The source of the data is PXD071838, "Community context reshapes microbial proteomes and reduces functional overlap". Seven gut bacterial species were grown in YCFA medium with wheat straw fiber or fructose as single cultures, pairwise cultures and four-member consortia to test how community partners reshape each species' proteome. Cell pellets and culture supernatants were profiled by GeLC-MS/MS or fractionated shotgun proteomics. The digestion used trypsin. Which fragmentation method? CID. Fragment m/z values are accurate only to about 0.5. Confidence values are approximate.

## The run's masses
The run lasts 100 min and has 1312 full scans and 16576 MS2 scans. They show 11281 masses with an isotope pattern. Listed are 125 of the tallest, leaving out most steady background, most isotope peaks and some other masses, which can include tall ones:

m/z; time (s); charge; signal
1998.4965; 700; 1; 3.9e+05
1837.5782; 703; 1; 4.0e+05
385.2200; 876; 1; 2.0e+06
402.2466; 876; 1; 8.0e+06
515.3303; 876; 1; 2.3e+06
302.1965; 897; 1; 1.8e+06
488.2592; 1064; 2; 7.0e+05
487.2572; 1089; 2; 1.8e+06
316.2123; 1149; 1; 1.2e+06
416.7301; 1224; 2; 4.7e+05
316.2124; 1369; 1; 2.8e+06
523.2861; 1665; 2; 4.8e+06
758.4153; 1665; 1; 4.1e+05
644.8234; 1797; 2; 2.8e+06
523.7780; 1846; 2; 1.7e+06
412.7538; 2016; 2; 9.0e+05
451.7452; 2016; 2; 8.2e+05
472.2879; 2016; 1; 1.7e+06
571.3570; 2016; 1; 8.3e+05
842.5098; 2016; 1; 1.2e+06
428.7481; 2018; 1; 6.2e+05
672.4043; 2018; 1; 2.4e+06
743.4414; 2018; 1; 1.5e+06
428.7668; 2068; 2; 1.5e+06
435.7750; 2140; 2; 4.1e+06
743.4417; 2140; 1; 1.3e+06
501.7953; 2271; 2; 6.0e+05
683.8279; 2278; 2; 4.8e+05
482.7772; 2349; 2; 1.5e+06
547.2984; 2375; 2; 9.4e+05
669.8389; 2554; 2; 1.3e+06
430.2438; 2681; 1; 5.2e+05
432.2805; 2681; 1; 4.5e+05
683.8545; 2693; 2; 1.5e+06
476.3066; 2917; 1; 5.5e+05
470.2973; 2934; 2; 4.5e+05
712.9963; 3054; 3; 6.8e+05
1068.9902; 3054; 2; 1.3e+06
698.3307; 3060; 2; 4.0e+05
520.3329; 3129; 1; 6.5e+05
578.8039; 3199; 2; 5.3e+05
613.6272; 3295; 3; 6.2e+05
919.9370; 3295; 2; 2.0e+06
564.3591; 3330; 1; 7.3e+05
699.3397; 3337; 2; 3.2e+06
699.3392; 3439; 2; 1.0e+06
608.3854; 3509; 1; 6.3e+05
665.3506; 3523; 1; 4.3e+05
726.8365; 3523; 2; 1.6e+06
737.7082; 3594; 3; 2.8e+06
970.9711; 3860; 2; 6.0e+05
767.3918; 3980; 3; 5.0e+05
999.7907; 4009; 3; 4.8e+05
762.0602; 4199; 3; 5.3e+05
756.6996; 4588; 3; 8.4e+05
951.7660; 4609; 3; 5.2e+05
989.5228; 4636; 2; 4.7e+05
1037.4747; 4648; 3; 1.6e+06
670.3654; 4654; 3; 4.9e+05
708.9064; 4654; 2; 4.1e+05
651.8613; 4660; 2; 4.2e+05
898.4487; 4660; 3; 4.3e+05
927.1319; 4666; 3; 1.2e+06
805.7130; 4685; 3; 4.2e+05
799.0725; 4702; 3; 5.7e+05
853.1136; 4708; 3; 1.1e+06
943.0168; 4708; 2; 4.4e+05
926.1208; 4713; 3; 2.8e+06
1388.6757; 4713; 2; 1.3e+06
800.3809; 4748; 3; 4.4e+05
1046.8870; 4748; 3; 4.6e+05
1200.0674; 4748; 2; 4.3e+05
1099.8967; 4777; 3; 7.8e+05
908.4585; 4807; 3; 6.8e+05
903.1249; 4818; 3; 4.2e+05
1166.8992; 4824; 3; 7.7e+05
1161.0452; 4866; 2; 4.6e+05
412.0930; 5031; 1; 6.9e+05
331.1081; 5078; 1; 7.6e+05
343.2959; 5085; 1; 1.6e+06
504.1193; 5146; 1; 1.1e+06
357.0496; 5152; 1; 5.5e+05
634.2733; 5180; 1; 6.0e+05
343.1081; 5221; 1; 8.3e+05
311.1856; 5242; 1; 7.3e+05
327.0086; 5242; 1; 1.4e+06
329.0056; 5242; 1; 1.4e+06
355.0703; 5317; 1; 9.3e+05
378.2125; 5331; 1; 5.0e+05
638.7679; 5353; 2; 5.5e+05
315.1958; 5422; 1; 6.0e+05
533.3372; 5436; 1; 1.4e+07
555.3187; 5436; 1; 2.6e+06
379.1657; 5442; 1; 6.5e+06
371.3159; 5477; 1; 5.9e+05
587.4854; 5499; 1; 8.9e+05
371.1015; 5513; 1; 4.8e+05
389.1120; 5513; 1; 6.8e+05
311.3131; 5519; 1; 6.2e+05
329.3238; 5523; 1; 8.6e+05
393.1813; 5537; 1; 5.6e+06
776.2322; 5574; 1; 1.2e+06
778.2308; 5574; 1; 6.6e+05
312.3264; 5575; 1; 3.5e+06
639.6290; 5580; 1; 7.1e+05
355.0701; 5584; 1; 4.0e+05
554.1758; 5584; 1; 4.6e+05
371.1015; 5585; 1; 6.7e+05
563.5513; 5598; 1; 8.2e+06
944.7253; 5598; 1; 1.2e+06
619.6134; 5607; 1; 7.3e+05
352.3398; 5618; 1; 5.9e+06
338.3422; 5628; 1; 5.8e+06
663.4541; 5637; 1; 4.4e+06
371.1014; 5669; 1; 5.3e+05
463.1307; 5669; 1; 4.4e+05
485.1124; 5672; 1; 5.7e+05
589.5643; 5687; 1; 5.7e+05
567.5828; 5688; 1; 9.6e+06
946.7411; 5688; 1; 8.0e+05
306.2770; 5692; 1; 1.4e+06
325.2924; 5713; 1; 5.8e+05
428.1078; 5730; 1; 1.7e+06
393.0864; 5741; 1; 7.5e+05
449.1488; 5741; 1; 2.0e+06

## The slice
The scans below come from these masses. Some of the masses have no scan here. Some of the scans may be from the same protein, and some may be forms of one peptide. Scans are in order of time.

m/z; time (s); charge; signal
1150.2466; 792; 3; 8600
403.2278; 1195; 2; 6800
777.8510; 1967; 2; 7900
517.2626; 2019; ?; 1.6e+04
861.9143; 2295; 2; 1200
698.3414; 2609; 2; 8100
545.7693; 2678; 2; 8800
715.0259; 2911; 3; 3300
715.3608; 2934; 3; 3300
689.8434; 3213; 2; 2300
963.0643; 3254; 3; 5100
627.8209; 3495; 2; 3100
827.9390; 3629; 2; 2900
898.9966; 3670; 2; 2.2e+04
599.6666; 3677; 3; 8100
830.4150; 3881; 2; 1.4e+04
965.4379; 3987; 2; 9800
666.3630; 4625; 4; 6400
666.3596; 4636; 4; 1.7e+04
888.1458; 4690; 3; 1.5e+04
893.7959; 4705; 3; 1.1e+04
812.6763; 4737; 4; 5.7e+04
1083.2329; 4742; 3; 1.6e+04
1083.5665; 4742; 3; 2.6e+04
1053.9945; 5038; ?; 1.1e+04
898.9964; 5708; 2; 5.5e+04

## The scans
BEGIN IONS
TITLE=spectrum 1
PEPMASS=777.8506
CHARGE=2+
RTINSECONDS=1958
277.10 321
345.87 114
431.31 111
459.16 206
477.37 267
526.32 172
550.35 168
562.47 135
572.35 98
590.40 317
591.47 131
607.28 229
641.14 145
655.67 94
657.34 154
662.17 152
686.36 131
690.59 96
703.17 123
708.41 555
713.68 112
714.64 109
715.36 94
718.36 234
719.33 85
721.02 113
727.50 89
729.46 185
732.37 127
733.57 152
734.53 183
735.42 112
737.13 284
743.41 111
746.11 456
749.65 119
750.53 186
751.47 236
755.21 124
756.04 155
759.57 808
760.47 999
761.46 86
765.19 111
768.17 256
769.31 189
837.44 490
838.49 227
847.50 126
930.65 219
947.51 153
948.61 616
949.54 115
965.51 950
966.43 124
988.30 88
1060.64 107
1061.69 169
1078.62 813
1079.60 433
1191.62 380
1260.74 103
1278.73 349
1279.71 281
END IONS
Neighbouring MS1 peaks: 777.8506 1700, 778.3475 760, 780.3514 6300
Match: M[+15.9949]ESIIQETGDNSSK 0.99
Source protein: Multiple sugar transport system permease protein (SAMN02745229_00846, A0A1M5V309, Butyrivibrio fibrisolvens)
Labelled peaks:
277.10  b2
477.37  b4
550.35  y5
562.47  a5
572.35  b5-H2O
590.40  b5
591.47  b5 iso1
607.28  y6
708.41  y7
718.36  b6
719.33  b6 iso1
837.44  y8
838.49  y8 iso1
847.50  b7
947.51  y9-H2O
948.61  b8
949.54  b8 iso1
965.51  y9
966.43  y9 iso1
1078.62  y10
1079.60  y10 iso1
1191.62  y11
1260.74  y12-H2O
1278.73  y12
1279.71  y12 iso1

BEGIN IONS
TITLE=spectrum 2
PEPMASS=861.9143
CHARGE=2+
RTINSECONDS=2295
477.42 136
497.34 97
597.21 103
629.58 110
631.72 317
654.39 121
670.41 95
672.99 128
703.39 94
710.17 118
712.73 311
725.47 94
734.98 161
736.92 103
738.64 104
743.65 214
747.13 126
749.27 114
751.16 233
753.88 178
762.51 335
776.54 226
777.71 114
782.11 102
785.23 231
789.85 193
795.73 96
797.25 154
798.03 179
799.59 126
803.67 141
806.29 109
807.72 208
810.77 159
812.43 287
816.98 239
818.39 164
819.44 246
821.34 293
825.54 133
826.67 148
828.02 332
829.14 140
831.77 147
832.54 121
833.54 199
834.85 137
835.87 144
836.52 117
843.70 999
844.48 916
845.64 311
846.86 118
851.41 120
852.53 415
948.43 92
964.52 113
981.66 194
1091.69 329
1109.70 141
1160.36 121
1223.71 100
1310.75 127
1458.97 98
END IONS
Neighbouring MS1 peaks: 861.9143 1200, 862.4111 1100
Match: AEVLSNEDLM[+15.9949]QSAATK 0.90
Source protein: Uncharacterized protein (SAMN02745229_01546, A0A1M5YL06, Butyrivibrio fibrisolvens)
Labelled peaks:
477.42  y5
597.21  b6-NH3
712.73  y13²⁺
725.47  b7-H2O
826.67  y15²⁺
852.53  precursor-H2O²⁺
1109.70  y10
1223.71  y11
1310.75  y12

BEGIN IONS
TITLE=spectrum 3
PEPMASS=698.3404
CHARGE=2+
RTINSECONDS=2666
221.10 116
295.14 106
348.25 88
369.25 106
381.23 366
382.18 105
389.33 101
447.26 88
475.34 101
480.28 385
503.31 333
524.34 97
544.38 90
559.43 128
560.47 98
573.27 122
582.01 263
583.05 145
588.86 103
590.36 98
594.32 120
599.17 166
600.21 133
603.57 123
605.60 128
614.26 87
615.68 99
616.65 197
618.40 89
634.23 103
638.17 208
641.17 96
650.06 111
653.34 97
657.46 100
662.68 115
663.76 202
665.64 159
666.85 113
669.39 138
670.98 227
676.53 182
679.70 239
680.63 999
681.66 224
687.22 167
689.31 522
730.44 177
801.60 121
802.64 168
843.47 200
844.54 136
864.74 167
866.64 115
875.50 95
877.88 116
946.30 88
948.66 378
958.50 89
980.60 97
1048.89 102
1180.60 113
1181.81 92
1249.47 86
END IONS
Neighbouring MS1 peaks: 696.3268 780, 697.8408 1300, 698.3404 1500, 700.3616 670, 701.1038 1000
Match: FAEVM[+15.9949]ANINVDR selected as M+1 0.99
Source protein: Large ribosomal subunit protein uL4 (rplD, A0A1M5ZRQ2, Butyrivibrio fibrisolvens)
Labelled peaks:
348.25  b3
389.33  y3
447.26  b4
503.31  y4
594.32  b5
616.65  y5
665.64  b6
689.31  precursor-H2O²⁺
730.44  y6
801.60  y7
875.50  b8-NH3
948.66  y8

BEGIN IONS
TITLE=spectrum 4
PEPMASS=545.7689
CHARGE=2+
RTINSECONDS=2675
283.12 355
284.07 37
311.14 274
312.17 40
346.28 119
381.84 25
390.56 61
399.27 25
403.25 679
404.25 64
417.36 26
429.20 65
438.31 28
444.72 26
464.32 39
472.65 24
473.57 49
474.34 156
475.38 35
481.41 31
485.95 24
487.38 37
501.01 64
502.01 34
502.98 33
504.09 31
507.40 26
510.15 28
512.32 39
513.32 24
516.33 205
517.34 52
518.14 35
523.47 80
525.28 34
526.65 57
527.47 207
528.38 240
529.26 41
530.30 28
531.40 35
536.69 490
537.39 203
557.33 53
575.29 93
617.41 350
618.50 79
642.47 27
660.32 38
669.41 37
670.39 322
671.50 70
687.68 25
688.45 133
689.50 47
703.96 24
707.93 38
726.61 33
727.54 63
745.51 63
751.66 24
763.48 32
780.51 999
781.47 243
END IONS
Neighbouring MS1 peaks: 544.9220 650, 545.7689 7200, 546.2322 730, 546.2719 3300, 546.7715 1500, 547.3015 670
Match: YFYTIGGNR 0.99
Source protein: Xylose transport system permease protein XylH (SAMN02745229_00828, A0A1M5V296, Butyrivibrio fibrisolvens)
Labelled peaks:
283.12  a2
311.14  b2
346.28  y3
403.25  y4
404.25  y4 iso1
474.34  b3
475.38  b3 iso1
516.33  y5
517.34  y5 iso1
536.69  precursor-H2O²⁺
557.33  b4-H2O
575.29  b4
617.41  y6
618.50  y6 iso1
670.39  b5-H2O
671.50  b5-H2O iso1
688.45  b5
689.50  b5 iso1
745.51  b6
763.48  y7-NH3
780.51  y7
781.47  y7 iso1

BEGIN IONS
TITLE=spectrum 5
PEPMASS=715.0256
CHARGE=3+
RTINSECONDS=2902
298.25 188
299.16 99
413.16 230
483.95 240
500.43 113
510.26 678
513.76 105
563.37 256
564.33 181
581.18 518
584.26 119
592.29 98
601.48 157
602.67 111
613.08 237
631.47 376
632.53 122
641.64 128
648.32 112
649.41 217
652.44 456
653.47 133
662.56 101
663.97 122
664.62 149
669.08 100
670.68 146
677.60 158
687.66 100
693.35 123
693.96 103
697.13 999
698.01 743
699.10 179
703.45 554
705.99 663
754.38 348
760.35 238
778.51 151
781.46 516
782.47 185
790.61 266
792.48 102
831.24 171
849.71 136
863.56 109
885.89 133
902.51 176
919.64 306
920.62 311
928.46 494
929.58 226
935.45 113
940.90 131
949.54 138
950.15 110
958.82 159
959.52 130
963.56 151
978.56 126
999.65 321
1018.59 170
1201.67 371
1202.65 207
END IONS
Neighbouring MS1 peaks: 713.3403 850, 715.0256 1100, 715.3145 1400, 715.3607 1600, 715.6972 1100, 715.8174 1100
Match: NLQEQHIYVVESEENLAK 0.99
Source protein: Nitroreductase (SAMN02745229_04061, A0A1M6GB30, Butyrivibrio fibrisolvens)
Labelled peaks:
563.37  b9²⁺
613.08  b10²⁺
677.60  b11²⁺
703.45  y6
790.61  y7
863.56  b7
902.51  y8-NH3
919.64  y8
958.82  y16²⁺
963.56  b16²⁺
1018.59  y9

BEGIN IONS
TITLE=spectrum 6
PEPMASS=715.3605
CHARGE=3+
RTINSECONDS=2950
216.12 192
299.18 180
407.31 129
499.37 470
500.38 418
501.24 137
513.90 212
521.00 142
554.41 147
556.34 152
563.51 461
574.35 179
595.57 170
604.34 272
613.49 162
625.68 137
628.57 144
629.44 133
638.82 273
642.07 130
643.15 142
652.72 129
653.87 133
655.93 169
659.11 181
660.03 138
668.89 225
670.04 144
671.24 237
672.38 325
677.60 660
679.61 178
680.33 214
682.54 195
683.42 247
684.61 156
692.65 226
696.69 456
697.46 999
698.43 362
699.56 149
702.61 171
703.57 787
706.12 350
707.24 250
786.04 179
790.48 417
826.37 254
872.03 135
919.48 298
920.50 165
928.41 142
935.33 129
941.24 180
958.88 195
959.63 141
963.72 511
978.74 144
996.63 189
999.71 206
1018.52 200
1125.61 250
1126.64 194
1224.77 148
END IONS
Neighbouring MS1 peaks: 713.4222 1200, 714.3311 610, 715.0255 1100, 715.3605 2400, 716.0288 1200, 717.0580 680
Match: NLQEQHIYVVESEENLAK selected as M+1 0.95
Source protein: Nitroreductase (SAMN02745229_04061, A0A1M6GB30, Butyrivibrio fibrisolvens)
Labelled peaks:
513.90  b8²⁺
556.34  y5-H2O
563.51  b9²⁺
574.35  y5
677.60  b11²⁺
697.46  y12²⁺
703.57  y6
790.48  y7
919.48  y8
920.50  y8 iso1
958.88  y16²⁺
963.72  b16²⁺
1018.52  y9
1125.61  b9
1126.64  b9 iso1
1224.77  b10

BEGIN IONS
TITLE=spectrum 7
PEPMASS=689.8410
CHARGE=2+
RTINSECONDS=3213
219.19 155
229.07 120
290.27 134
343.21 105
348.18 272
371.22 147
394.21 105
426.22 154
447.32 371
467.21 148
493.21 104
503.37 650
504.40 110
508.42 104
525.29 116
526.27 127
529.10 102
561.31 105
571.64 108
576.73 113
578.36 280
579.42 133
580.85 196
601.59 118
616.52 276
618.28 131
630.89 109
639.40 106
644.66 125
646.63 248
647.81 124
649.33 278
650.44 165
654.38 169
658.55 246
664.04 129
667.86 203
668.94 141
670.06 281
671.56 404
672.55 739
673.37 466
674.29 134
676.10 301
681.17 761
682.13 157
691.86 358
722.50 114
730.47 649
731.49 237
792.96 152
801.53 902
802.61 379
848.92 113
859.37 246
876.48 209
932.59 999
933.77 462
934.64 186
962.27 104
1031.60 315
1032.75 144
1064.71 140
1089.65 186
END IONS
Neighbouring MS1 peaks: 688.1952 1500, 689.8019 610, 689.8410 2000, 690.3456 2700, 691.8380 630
Match: FAEVMANINVDR 0.99
Source protein: Large ribosomal subunit protein uL4 (rplD, A0A1M5ZRQ2, Butyrivibrio fibrisolvens)
Labelled peaks:
219.19  b2
290.27  y2
348.18  b3
447.32  b4
503.37  y4
504.40  y4 iso1
578.36  b5
579.42  b5 iso1
580.85  y10²⁺
616.52  y5 or y11²⁺
649.33  b6
681.17  precursor-H2O²⁺
730.47  y6
731.49  y6 iso1
801.53  y7
802.61  y7 iso1
876.48  b8
932.59  y8
933.77  y8 iso1
1031.60  y9
1032.75  y9 iso1
1089.65  b10

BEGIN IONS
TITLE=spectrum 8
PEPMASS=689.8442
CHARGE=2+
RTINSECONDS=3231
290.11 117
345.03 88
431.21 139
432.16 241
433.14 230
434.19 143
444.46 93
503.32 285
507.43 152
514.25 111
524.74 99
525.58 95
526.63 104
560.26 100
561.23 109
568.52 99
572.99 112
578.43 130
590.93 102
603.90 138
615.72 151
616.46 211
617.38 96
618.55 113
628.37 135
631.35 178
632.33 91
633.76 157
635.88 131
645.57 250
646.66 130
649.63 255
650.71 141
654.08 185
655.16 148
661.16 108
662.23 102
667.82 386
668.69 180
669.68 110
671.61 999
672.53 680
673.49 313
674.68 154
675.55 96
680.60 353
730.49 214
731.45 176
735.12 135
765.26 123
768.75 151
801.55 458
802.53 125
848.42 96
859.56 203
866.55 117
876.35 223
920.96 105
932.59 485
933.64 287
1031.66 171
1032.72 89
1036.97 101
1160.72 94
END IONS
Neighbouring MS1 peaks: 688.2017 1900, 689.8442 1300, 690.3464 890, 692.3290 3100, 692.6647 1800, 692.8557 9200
Same precursor as scan 7 and at about the same time. The peaks in common include scan 7's b5, y2, y4, y6, y7, y8 and y9.
Match: FAEVMANINVDR 0.99
Source protein: Large ribosomal subunit protein uL4 (rplD, A0A1M5ZRQ2, Butyrivibrio fibrisolvens)
Labelled peaks:
290.11  y2
503.32  y4
578.43  b5
616.46  y5
617.38  y5 iso1
631.35  b6-H2O
632.33  b6-H2O iso1
680.60  precursor-H2O²⁺
730.49  y6
801.55  y7
802.53  y7 iso1
859.56  b8-NH3
932.59  y8
933.64  y8 iso1
1031.66  y9
1032.72  y9 iso1
1160.72  y10

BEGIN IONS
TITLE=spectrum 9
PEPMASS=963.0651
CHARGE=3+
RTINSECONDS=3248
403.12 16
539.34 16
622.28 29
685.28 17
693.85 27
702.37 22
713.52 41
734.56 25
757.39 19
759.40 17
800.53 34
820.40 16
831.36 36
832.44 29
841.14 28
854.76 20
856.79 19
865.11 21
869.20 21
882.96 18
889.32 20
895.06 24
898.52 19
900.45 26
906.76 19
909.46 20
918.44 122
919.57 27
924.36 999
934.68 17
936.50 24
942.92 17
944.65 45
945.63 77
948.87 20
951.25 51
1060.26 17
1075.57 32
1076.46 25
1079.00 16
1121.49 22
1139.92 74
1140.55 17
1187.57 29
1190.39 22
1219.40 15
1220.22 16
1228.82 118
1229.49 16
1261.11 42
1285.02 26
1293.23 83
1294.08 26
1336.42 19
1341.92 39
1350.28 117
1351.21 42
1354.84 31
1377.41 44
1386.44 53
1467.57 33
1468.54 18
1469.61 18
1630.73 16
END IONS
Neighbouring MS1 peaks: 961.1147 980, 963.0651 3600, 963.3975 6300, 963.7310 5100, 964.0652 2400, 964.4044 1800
Match: YSLEEDETEEEISEEDEENRENAV 0.90
Source protein: Solute:Na+ symporter, SSS family (SAMN02745229_02467, A0A1M5ZMT9, Butyrivibrio fibrisolvens)
Labelled peaks:
622.28  b5
702.37  y6
734.56  b12²⁺
831.36  y7
924.36  b23³⁺
1075.57  y9
1076.46  y9 iso1
1187.57  y10-NH3
1228.82  b20²⁺
1293.23  b21²⁺
1350.28  b22²⁺
1467.57  b12
1468.54  b12 iso1

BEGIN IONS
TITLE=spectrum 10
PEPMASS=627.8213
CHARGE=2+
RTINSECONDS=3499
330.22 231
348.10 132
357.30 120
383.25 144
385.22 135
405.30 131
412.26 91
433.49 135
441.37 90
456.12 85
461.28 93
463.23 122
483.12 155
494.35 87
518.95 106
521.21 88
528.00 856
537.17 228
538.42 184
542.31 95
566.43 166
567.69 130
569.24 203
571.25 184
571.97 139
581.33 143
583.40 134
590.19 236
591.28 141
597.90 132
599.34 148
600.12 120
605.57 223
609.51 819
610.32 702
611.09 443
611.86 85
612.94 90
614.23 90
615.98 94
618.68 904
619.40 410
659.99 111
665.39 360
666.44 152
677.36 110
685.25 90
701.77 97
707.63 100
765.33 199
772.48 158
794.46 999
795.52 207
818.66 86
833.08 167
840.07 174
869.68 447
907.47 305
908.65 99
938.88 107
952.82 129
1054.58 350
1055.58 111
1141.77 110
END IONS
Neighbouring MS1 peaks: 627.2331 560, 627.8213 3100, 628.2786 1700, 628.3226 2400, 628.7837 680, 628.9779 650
Match: LSFLEQDQFK 0.99
Source protein: ATPase components of ABC transporters with duplicated ATPase domains (SAMN02745229_00952, A0A1M5W8L7, Butyrivibrio fibrisolvens)
Labelled peaks:
330.22  b3-H2O
348.10  b3
461.28  b4
528.00  y8²⁺
537.17  y4
571.25  y9²⁺
590.19  b5
618.68  precursor-H2O²⁺
665.39  y5
666.44  y5 iso1
794.46  y6
795.52  y6 iso1
907.47  y7
908.65  y7 iso1
1054.58  y8
1055.58  y8 iso1

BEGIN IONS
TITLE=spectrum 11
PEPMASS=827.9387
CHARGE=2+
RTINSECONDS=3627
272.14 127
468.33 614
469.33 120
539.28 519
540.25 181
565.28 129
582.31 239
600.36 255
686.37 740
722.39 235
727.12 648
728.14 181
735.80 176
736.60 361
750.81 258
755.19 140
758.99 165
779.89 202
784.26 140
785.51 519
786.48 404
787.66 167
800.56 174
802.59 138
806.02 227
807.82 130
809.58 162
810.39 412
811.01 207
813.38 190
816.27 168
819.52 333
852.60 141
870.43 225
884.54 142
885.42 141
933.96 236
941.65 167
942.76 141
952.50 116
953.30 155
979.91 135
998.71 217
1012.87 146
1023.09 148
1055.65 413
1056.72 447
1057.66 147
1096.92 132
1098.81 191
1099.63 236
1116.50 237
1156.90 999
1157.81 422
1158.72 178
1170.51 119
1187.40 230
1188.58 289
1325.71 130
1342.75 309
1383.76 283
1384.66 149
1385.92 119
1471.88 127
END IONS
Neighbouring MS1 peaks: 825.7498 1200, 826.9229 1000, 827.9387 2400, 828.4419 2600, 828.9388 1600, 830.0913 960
Match: SPQWTGGGVVFAPVPR 0.99
Source protein: Large ribosomal subunit protein uL4 (rplD, A0A1M5ZRQ2, Butyrivibrio fibrisolvens)
Labelled peaks:
272.14  y2
468.33  y4
469.33  y4 iso1
539.28  y5
540.25  y5 iso1
582.31  b5-H2O
600.36  b5
686.37  y6
727.12  y14-H2O²⁺
785.51  y7
870.43  b9
884.54  y8
941.65  y9
952.50  b10-NH3
998.71  y10
1055.65  y11
1099.63  b11-NH3
1116.50  b11
1156.90  y12
1157.81  y12 iso1
1170.51  b12-NH3
1325.71  y13-NH3
1342.75  y13
1383.76  b14
1384.66  b14 iso1

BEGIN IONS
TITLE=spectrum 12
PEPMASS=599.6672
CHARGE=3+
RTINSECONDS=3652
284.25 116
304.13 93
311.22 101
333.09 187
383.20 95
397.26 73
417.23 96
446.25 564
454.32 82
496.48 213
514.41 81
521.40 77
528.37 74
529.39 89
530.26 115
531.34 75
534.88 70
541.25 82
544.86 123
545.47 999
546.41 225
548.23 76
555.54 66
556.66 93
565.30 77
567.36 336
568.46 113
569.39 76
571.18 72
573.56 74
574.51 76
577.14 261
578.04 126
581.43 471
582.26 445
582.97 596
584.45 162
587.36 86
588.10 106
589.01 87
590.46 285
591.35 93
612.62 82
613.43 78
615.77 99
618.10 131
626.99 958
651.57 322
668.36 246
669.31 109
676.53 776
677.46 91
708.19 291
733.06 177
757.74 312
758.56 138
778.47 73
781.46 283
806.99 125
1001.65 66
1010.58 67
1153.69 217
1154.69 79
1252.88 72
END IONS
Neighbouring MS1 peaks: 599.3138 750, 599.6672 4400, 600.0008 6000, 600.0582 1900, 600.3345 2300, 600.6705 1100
Match: ALVVLADNDQNVVLSAR 0.99
Source protein: Large ribosomal subunit protein uL4 (rplD, A0A1M5ZRQ2, Butyrivibrio fibrisolvens)
Labelled peaks:
284.25  b3
446.25  y4
496.48  b5
528.37  y5-NH3
545.47  y5
546.41  y5 iso1
567.36  b6
568.46  b6 iso1
615.77  y11²⁺
618.10  b12-H2O²⁺
626.99  b12²⁺
651.57  y12²⁺
676.53  b13²⁺
708.19  y13²⁺
733.06  b14²⁺
757.74  y14²⁺
758.56  y7
778.47  b8-H2O
806.99  y15²⁺
1001.65  y9
1153.69  b11
1154.69  b11 iso1
1252.88  b12

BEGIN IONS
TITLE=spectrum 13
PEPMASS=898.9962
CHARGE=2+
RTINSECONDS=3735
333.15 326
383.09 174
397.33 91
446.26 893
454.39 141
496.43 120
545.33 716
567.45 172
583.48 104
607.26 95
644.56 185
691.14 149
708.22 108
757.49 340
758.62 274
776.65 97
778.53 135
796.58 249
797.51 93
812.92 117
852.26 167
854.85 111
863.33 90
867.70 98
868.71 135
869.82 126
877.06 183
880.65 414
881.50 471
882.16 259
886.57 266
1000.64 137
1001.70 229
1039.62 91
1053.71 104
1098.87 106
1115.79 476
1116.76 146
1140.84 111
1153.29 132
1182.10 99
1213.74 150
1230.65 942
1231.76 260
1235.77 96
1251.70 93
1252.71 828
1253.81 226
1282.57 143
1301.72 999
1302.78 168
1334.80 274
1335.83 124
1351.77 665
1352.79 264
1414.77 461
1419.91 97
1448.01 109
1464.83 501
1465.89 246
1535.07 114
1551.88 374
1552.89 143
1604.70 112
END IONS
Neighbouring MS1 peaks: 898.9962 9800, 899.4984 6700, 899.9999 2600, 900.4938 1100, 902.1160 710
The same neutral mass as scan 12, in a different charge state. Shared peaks include that scan's b5, b6, b12, y4, y5, y9 and y14²⁺.
Match: ALVVLADNDQNVVLSAR 0.99
Source protein: Large ribosomal subunit protein uL4 (rplD, A0A1M5ZRQ2, Butyrivibrio fibrisolvens)
Labelled peaks:
333.15  y3
446.26  y4
496.43  b5
545.33  y5
567.45  b6
644.56  y6
757.49  y14²⁺
778.53  b8-H2O
796.58  b8
797.51  b8 iso1
886.57  y8
1001.70  y9
1039.62  b10
1115.79  y10
1116.76  y10 iso1
1230.65  y11
1231.76  y11 iso1
1235.77  b12-NH3
1252.71  b12
1253.81  b12 iso1
1301.72  y12
1302.78  y12 iso1
1334.80  b13-NH3
1335.83  b13-NH3 iso1
1351.77  b13
1352.79  b13 iso1
1414.77  y13
1464.83  b14
1465.89  b14 iso1
1551.88  b15
1552.89  b15 iso1

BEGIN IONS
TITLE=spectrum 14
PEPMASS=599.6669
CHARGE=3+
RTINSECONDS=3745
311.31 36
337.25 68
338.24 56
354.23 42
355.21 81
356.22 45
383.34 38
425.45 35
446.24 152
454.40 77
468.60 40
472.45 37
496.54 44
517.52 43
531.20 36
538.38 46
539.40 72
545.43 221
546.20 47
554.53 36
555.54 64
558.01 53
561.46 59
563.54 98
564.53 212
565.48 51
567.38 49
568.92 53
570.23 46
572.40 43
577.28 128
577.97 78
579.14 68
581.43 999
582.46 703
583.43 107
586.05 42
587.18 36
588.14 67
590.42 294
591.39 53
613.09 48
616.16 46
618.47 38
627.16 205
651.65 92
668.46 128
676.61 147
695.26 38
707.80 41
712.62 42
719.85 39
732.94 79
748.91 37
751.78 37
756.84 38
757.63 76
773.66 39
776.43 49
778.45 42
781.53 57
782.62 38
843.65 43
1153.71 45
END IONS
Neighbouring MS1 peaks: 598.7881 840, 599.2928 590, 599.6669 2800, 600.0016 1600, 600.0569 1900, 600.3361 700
The same precursor as scan 12, but 2 min later. Recurring here: that scan's b6, b11, b12²⁺, b13²⁺, y4, y5, y12²⁺ and y14²⁺.
Match: ALVVLADNDQNVVLSAR 0.90
Source protein: Large ribosomal subunit protein uL4 (rplD, A0A1M5ZRQ2, Butyrivibrio fibrisolvens)
Labelled peaks:
355.21  a4
383.34  b4
446.24  y4
545.43  y5
567.38  b6
577.28  b11²⁺
627.16  b12²⁺
651.65  y12²⁺
676.61  b13²⁺
757.63  y14²⁺
1153.71  b11

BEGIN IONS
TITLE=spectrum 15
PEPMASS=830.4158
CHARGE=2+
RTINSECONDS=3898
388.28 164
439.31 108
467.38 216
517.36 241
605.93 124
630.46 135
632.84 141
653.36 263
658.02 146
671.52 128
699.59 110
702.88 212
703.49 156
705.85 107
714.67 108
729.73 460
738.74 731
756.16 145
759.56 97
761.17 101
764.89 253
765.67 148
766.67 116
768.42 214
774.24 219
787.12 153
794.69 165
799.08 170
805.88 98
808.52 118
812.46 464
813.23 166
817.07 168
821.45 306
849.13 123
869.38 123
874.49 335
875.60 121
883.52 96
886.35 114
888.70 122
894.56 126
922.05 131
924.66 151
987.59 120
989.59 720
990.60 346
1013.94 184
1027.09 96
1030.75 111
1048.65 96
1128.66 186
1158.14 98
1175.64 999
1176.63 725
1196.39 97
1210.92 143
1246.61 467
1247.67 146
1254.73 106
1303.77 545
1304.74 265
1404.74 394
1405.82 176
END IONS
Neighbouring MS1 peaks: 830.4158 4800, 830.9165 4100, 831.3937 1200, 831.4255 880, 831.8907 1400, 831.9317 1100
Match: IAATGAWDDEIEGALK 0.99
Source protein: ATP synthase subunit alpha (atpA, A0A1M6BYB3, Butyrivibrio fibrisolvens)
Labelled peaks:
388.28  y4
467.38  b6-H2O
517.36  y5
630.46  y6
653.36  b7-H2O
671.52  b7
702.88  y13²⁺
738.74  y14²⁺
759.56  y7
768.42  b8-H2O
774.24  y15²⁺
821.45  precursor-H2O²⁺
874.49  y8
875.60  y8 iso1
883.52  b9-H2O
989.59  y9
990.60  y9 iso1
1175.64  y10
1176.63  y10 iso1
1246.61  y11
1247.67  y11 iso1
1254.73  b12-H2O
1303.77  y12
1304.74  y12 iso1
1404.74  y13
1405.82  y13 iso1

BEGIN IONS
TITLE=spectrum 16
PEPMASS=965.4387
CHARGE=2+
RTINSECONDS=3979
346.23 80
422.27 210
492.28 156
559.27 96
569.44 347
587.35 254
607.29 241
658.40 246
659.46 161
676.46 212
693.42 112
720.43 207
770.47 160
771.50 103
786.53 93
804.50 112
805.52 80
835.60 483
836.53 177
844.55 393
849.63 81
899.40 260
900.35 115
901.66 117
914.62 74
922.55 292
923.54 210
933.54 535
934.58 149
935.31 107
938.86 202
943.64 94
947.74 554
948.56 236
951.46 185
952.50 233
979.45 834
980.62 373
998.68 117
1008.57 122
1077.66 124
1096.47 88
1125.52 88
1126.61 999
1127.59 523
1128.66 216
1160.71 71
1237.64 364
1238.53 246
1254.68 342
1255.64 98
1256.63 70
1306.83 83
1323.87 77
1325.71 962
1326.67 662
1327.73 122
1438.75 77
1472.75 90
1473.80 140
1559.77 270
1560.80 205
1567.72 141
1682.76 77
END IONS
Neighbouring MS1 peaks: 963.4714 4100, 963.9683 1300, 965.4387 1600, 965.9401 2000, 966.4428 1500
Match: ELQSFAQFGSDLDEDTK 0.99
Source protein: ATP synthase subunit alpha (atpA, A0A1M6BYB3, Butyrivibrio fibrisolvens)
Labelled peaks:
346.23  y3-NH3
492.28  y4
587.35  b5-H2O
607.29  y5
658.40  b6-H2O
676.46  b6
720.43  y6
786.53  b7-H2O
804.50  b7
835.60  y7
836.53  y7 iso1
844.55  y15²⁺
922.55  y8
923.54  y8 iso1
933.54  b8-H2O
951.46  b8
979.45  y9
980.62  y9 iso1
1008.57  b9
1077.66  b10-H2O
1126.61  y10
1127.59  y10 iso1
1237.64  y11-NH3
1238.53  y11-NH3 iso1
1254.68  y11
1255.64  y11 iso1
1323.87  b12
1325.71  y12
1326.67  y12 iso1
1438.75  b13
1472.75  y13
1559.77  y14
1560.80  y14 iso1
1567.72  b14
1682.76  b15

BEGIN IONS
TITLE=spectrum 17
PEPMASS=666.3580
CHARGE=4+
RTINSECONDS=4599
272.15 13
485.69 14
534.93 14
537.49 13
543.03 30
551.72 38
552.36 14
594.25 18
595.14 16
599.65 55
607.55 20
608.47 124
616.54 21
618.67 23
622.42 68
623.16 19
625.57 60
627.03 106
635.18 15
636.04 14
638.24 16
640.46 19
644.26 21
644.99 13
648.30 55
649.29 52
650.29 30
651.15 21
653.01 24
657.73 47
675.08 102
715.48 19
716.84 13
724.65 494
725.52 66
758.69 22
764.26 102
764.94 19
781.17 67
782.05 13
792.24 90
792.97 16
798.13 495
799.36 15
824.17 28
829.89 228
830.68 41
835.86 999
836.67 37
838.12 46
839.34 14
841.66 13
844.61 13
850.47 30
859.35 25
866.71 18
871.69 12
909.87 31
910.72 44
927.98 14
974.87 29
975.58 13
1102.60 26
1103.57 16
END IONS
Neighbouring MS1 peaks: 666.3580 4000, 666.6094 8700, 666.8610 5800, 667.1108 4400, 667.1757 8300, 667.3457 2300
Match: SALTDKVESGNIVVLDELKFDEIK 0.99
Source protein: Large ribosomal subunit protein uL4 (rplD, A0A1M5ZRQ2, Butyrivibrio fibrisolvens)
Labelled peaks:
551.72  b11²⁺
608.47  b12²⁺
625.57  y10²⁺
675.08  y11²⁺
724.65  y12²⁺
764.26  b15²⁺ or y20³⁺
781.17  y13²⁺
792.24  y21-NH3³⁺ or y21-H2O³⁺
798.13  y21³⁺
835.86  y22³⁺
838.12  y14²⁺
1102.60  b11
1103.57  b11 iso1

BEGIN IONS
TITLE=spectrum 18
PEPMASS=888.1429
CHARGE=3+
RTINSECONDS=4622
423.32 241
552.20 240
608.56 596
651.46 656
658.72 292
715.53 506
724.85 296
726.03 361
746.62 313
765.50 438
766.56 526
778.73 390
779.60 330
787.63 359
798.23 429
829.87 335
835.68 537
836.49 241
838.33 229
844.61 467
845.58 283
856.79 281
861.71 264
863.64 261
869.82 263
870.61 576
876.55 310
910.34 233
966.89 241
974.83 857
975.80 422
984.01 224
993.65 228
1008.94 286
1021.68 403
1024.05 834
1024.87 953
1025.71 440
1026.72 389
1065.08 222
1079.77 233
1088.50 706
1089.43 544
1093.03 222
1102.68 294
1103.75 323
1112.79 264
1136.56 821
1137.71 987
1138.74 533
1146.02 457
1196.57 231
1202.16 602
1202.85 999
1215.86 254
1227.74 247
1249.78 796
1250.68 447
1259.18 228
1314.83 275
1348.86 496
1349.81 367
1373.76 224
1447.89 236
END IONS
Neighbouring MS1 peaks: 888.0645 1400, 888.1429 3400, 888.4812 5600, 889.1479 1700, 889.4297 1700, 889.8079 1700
Same neutral mass as scan 17, at another charge and at about the same time. Recurring here: scan 17's b11, b11²⁺, b12²⁺, y12²⁺, y14²⁺, y21³⁺ and y22³⁺.
Match: SALTDKVESGNIVVLDELKFDEIK 0.99
Source protein: Large ribosomal subunit protein uL4 (rplD, A0A1M5ZRQ2, Butyrivibrio fibrisolvens)
Labelled peaks:
552.20  b11²⁺
608.56  b12²⁺
651.46  y5
715.53  b7
724.85  y12²⁺
726.03  y19³⁺
798.23  y21³⁺
835.68  y22³⁺
838.33  y14²⁺
844.61  b8
845.58  b8 iso1
910.34  y16²⁺
974.83  y17²⁺
1021.68  y8
1024.05  y18²⁺
1088.50  y19²⁺
1102.68  b11
1136.56  y9
1137.71  b21²⁺
1146.02  y20²⁺
1196.57  y21²⁺
1202.16  b22²⁺
1215.86  b12
1249.78  y10
1250.68  y10 iso1
1314.83  b13
1348.86  y11
1349.81  y11 iso1
1447.89  y12

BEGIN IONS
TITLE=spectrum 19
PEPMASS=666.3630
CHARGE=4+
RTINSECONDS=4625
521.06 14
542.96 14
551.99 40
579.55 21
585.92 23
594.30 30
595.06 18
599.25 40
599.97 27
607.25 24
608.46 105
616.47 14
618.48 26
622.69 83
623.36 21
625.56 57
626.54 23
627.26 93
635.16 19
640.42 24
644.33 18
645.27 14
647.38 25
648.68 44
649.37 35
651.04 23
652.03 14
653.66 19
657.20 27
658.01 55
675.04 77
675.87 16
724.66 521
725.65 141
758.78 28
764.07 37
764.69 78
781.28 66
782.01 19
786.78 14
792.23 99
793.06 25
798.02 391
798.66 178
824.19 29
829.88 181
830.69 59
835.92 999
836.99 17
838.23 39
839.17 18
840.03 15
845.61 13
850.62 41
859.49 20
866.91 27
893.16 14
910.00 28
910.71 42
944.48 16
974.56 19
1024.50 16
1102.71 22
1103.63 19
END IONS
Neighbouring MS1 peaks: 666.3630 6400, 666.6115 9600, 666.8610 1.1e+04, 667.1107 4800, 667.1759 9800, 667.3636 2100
The same neutral mass as scan 18, in a different charge state and at about the same time. Recurring here: that scan's b11, b12²⁺, y12²⁺, y16²⁺, y21³⁺ and y22³⁺.
Match: SALTDKVESGNIVVLDELKFDEIK 0.99
Source protein: Large ribosomal subunit protein uL4 (rplD, A0A1M5ZRQ2, Butyrivibrio fibrisolvens)
Labelled peaks:
608.46  b12²⁺
658.01  b13²⁺
724.66  y12²⁺
798.02  y21³⁺
835.92  y22³⁺
910.00  y16²⁺
1102.71  b11
1103.63  b11 iso1

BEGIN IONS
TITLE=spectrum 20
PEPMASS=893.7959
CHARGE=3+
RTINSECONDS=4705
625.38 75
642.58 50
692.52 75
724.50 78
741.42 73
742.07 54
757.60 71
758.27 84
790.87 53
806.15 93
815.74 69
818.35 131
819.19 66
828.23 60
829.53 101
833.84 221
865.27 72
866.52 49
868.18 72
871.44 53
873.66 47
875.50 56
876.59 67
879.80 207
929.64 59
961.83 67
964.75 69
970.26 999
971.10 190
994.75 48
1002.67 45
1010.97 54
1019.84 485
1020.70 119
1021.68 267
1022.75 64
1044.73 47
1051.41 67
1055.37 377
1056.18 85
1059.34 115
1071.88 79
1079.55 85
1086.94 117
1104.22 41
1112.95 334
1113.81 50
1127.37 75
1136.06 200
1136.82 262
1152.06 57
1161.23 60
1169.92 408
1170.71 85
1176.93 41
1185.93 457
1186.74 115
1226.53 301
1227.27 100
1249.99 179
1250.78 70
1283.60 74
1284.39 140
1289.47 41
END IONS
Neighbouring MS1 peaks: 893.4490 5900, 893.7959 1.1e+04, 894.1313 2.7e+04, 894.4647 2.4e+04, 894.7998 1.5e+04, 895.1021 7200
Match: IDLNDAVFGVDVNEHLVHLAVVQY 0.99
Source protein: Large ribosomal subunit protein uL4 (rplD, A0A1M5ZRQ2, Butyrivibrio fibrisolvens)
Labelled peaks:
692.52  y6
741.42  b7
818.35  y14²⁺
829.53  y7
871.44  b8-NH3
876.59  b16²⁺
970.26  y17²⁺
1019.84  y18²⁺
1044.73  b10
1055.37  y19²⁺
1086.94  b20²⁺
1112.95  y20²⁺
1136.06  b21²⁺
1169.92  y21²⁺
1185.93  b22²⁺
1226.53  y22²⁺
1249.99  b23²⁺

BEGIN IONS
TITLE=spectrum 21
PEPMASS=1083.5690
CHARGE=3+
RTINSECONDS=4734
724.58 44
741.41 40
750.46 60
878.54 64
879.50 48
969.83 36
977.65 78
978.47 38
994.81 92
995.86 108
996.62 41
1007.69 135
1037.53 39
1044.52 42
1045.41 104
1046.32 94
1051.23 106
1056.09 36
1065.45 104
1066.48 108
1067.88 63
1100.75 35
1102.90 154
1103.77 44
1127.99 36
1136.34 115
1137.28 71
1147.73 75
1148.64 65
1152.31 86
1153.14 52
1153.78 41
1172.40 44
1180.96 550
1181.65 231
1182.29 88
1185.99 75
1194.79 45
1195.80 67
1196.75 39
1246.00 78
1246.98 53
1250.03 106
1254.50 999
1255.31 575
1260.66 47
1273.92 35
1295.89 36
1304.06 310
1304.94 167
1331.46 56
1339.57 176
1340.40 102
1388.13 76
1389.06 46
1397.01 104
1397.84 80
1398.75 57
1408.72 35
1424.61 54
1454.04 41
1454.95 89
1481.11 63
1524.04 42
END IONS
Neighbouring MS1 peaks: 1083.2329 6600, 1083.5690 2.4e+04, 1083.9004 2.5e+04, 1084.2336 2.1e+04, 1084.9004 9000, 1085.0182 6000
Relative to scan 20, this peptide measures about 569.32 Da heavier. The peaks in common include that scan's b7, b10, b21²⁺ and b23²⁺. Moved by the same mass, divided by the ion's charge: that scan's y14²⁺ to 1102.90 (y19²⁺ here), y17²⁺ to 1254.50 (y22²⁺ here), y18²⁺ to 1304.06 (y23²⁺ here), y19²⁺ to 1339.57 (y24²⁺ here).
Match: IDLNDAVFGVDVN[+0.9840]EHLVHLAVVQYLANNR 0.70; else IDLNDAVFGVDVNEHLVHLAVVQYLANNR selected as M+1 0.10; else anything else 0.20
A deamidated peptide is hard to tell from a heavier isotope of the unmodified one.
Source protein: Large ribosomal subunit protein uL4 (rplD, A0A1M5ZRQ2, Butyrivibrio fibrisolvens)
Labelled peaks for the leading candidate:
741.41  b7
750.46  y6
878.54  y7
977.65  y8
978.47  y8 iso1
994.81  b18²⁺
995.86  y17²⁺
1007.69  y27³⁺
1044.52  b10
1045.41  y18²⁺
1102.90  y19²⁺
1136.34  b21²⁺
1147.73  y10
1148.64  y10 iso1
1180.96  y21²⁺
1250.03  b23²⁺
1254.50  y22²⁺
1260.66  y11
1304.06  y23²⁺
1339.57  y24²⁺
1397.01  y25²⁺

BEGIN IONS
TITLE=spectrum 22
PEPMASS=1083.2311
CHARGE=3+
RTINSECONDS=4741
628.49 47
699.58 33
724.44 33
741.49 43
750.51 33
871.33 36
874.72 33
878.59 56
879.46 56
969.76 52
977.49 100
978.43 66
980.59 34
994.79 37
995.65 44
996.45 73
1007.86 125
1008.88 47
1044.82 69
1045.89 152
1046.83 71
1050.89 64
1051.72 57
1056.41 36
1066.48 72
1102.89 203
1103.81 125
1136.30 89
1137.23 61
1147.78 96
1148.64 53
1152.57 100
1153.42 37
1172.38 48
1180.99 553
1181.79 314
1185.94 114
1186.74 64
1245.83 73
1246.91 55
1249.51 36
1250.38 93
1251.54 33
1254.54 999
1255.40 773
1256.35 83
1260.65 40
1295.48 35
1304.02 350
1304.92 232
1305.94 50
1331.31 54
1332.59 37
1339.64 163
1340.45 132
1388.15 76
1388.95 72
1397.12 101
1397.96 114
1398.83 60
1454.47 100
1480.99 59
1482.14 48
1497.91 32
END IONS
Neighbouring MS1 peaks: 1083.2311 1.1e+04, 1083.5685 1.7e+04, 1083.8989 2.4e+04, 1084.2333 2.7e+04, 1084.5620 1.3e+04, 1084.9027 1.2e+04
Relative to scan 20, the neutral mass is about 568.31 Da heavier. The peaks in common include that scan's b7, b10, b21²⁺ and b22²⁺. Shifted by that mass, divided by the ion's charge: that scan's y7 to 1397.96 (y12 here), y14²⁺ to 1102.89 (y19²⁺ here), y17²⁺ to 1254.54 (y22²⁺ here), y18²⁺ to 1304.02 (y23²⁺ here), y19²⁺ to 1339.64 (y24²⁺ here).
Match: IDLNDAVFGVDVNEHLVHLAVVQYLANNR 0.99
Source protein: Large ribosomal subunit protein uL4 (rplD, A0A1M5ZRQ2, Butyrivibrio fibrisolvens)
Labelled peaks:
724.44  b7-NH3
741.49  b7
750.51  y6
878.59  y7
977.49  y8
978.43  y8 iso1
994.79  b18²⁺
995.65  y17²⁺
1044.82  b10
1102.89  y19²⁺
1136.30  b21²⁺
1147.78  y10
1148.64  y10 iso1
1152.57  y20²⁺
1180.99  y21²⁺
1185.94  b22²⁺
1254.54  y22²⁺
1304.02  y23²⁺
1339.64  y24²⁺
1397.12  y25²⁺
1397.96  y12
1398.83  y12 iso1

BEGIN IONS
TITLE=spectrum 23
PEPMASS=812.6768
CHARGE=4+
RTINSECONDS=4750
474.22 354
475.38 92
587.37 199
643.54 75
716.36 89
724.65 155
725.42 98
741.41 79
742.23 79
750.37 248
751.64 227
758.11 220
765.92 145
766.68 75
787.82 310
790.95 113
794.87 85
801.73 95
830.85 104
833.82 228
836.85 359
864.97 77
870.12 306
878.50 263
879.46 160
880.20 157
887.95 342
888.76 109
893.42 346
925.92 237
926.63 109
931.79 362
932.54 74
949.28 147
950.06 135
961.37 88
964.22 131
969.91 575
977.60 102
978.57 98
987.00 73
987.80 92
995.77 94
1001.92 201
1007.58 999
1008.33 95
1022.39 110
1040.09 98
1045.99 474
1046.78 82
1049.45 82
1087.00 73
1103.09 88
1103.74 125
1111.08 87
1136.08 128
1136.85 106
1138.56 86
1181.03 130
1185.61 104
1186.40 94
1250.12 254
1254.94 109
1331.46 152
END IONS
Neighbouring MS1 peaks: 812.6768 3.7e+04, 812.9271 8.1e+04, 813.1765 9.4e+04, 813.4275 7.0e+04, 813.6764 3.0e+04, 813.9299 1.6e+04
Same neutral mass as scan 22, in a different charge state and at about the same time. Recurring here: that scan's b7, b21²⁺, b22²⁺, y6, y7, y8, y17²⁺ and y21²⁺.
Match: IDLNDAVFGVDVNEHLVHLAVVQYLANNR 0.99
Source protein: Large ribosomal subunit protein uL4 (rplD, A0A1M5ZRQ2, Butyrivibrio fibrisolvens)
Labelled peaks:
474.22  y4
475.38  y4 iso1
587.37  y5
741.41  b7
742.23  b14-H2O²⁺
750.37  y6
751.64  b14²⁺
787.82  y21³⁺
836.85  y22³⁺
864.97  y15-H2O²⁺
878.50  y7
879.46  y7 iso1
887.95  b24³⁺
893.42  y24³⁺
931.79  y25³⁺
969.91  y26³⁺
977.60  y8
995.77  y17²⁺
1007.58  y27³⁺
1045.99  y28³⁺
1087.00  b20²⁺
1136.08  b21²⁺
1181.03  y21²⁺
1185.61  b22²⁺
1250.12  b23²⁺
1331.46  b24²⁺

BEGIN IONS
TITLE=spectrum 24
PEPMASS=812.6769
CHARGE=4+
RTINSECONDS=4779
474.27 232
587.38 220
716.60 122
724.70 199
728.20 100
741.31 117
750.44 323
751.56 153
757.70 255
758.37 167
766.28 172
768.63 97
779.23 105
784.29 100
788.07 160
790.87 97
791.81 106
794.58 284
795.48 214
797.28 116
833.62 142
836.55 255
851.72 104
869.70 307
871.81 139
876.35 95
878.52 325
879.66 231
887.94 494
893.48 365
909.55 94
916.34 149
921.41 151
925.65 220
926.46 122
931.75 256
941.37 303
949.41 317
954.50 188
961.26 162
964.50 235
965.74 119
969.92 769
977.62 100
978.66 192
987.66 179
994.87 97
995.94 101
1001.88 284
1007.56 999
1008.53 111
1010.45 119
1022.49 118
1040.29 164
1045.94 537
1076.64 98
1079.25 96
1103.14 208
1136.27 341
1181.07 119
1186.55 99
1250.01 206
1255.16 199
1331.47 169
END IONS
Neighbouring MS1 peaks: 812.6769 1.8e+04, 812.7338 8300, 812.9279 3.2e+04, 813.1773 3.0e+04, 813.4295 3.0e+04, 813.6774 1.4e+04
Same precursor as scan 23 and at about the same time. Shared peaks include scan 23's y8, y17²⁺, y21²⁺, y24³⁺, y25³⁺, y26³⁺, y27³⁺ and y28³⁺.
Match: IDLNDAVFGVDVNEHLVHLAVVQYLANNR 0.99
Source protein: Large ribosomal subunit protein uL4 (rplD, A0A1M5ZRQ2, Butyrivibrio fibrisolvens)
Labelled peaks:
474.27  y4
587.38  y5
741.31  b7
750.44  y6
869.70  y23³⁺
876.35  b16²⁺
878.52  y7
879.66  y7 iso1
887.94  b24³⁺
893.48  y24³⁺
931.75  y25³⁺
949.41  b26³⁺
969.92  y26³⁺
977.62  y8
994.87  b18²⁺
995.94  y17²⁺
1007.56  y27³⁺
1045.94  y28³⁺
1076.64  y9
1136.27  b21²⁺
1181.07  y21²⁺
1250.01  b23²⁺
1331.47  b24²⁺

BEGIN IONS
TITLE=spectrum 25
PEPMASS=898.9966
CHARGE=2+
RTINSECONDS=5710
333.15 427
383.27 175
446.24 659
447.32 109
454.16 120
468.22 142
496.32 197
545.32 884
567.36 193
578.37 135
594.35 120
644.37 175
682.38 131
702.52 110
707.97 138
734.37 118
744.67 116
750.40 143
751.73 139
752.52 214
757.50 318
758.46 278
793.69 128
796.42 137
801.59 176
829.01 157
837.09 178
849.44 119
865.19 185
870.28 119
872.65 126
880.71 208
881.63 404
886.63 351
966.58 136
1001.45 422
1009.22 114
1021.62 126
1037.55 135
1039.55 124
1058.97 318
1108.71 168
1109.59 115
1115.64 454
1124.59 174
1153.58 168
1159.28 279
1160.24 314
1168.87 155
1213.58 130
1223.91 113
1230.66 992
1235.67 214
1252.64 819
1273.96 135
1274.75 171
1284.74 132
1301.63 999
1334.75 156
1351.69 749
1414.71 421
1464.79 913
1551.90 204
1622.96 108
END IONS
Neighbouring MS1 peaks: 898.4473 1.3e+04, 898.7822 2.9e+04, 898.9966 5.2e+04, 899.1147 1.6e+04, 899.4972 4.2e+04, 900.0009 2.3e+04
The same neutral mass as scan 14, at another charge, but 33 min later. Recurring here: scan 14's b4, b6, b11, y4, y5 and y14²⁺.
Match: ALVVLADNDQNVVLSAR 0.99
Source protein: Large ribosomal subunit protein uL4 (rplD, A0A1M5ZRQ2, Butyrivibrio fibrisolvens)
Labelled peaks:
333.15  y3
383.27  b4
446.24  y4
447.32  y4 iso1
496.32  b5
545.32  y5
567.36  b6
644.37  y6
682.38  b7
707.97  y13²⁺
757.50  y14²⁺
758.46  y7
796.42  b8
886.63  y8
1001.45  y9
1039.55  b10
1115.64  y10
1153.58  b11
1213.58  y11-NH3
1230.66  y11
1235.67  b12-NH3
1252.64  b12
1301.63  y12
1334.75  b13-NH3
1351.69  b13
1414.71  y13
1464.79  b14
1551.90  b15
1622.96  b16

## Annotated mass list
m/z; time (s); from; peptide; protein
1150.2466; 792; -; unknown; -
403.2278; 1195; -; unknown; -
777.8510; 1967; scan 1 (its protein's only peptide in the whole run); M[+15.9949]ESIIQETGDNSSK; Multiple sugar transport system permease protein (A0A1M5V309) (rests on one peptide)
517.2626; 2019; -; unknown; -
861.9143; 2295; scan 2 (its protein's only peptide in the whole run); AEVLSNEDLM[+15.9949]QSAATK; Uncharacterized protein (A0A1M5YL06) (rests on one peptide)
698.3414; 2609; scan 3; FAEVM[+15.9949]ANINVDR selected as M+1; rplD
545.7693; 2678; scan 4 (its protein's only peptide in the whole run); YFYTIGGNR; Xylose transport system permease protein XylH (A0A1M5V296) (rests on one peptide)
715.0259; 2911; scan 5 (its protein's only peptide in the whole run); NLQEQHIYVVESEENLAK; Nitroreductase (A0A1M6GB30) (rests on one peptide)
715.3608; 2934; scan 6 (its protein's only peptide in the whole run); NLQEQHIYVVESEENLAK selected as M+1; Nitroreductase (A0A1M6GB30) (rests on one peptide)
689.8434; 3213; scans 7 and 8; FAEVMANINVDR; rplD
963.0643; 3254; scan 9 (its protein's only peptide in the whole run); YSLEEDETEEEISEEDEENRENAV; Solute:Na+ symporter, SSS family (A0A1M5ZMT9) (rests on one peptide)
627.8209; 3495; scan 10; LSFLEQDQFK; ATPase components of ABC transporters with duplicated ATPase domains (A0A1M5W8L7)
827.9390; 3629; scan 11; SPQWTGGGVVFAPVPR; rplD
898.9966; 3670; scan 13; ALVVLADNDQNVVLSAR; rplD
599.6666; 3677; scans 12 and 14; ALVVLADNDQNVVLSAR; rplD
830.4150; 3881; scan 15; IAATGAWDDEIEGALK; atpA
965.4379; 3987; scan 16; ELQSFAQFGSDLDEDTK; atpA
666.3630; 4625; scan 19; SALTDKVESGNIVVLDELKFDEIK; rplD
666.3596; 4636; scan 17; SALTDKVESGNIVVLDELKFDEIK; rplD
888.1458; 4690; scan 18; SALTDKVESGNIVVLDELKFDEIK; rplD
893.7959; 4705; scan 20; IDLNDAVFGVDVNEHLVHLAVVQY; rplD
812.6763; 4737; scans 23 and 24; IDLNDAVFGVDVNEHLVHLAVVQYLANNR; rplD
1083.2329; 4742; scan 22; IDLNDAVFGVDVNEHLVHLAVVQYLANNR; rplD
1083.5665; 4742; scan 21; IDLNDAVFGVDVN[+0.9840]EHLVHLAVVQYLANNR (uncertain); rplD
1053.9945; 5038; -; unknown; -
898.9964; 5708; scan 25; ALVVLADNDQNVVLSAR; rplD

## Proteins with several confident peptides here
- Scans 3, 7, 8, 11, 12, 13, 14, 17, 18, 19, 20, 21, 22, 23, 24 and 25: 6 peptides of Large ribosomal subunit protein uL4 (rplD, A0A1M5ZRQ2, Butyrivibrio fibrisolvens). These scans cover residues 17-45, 80-95, 112-135, 139-150 and 152-168 of its 207 residues.
- Scans 15 and 16: 2 peptides of ATP synthase subunit alpha (atpA, A0A1M6BYB3, Butyrivibrio fibrisolvens). These scans cover residues 391-407 and 477-492 of its 506 residues.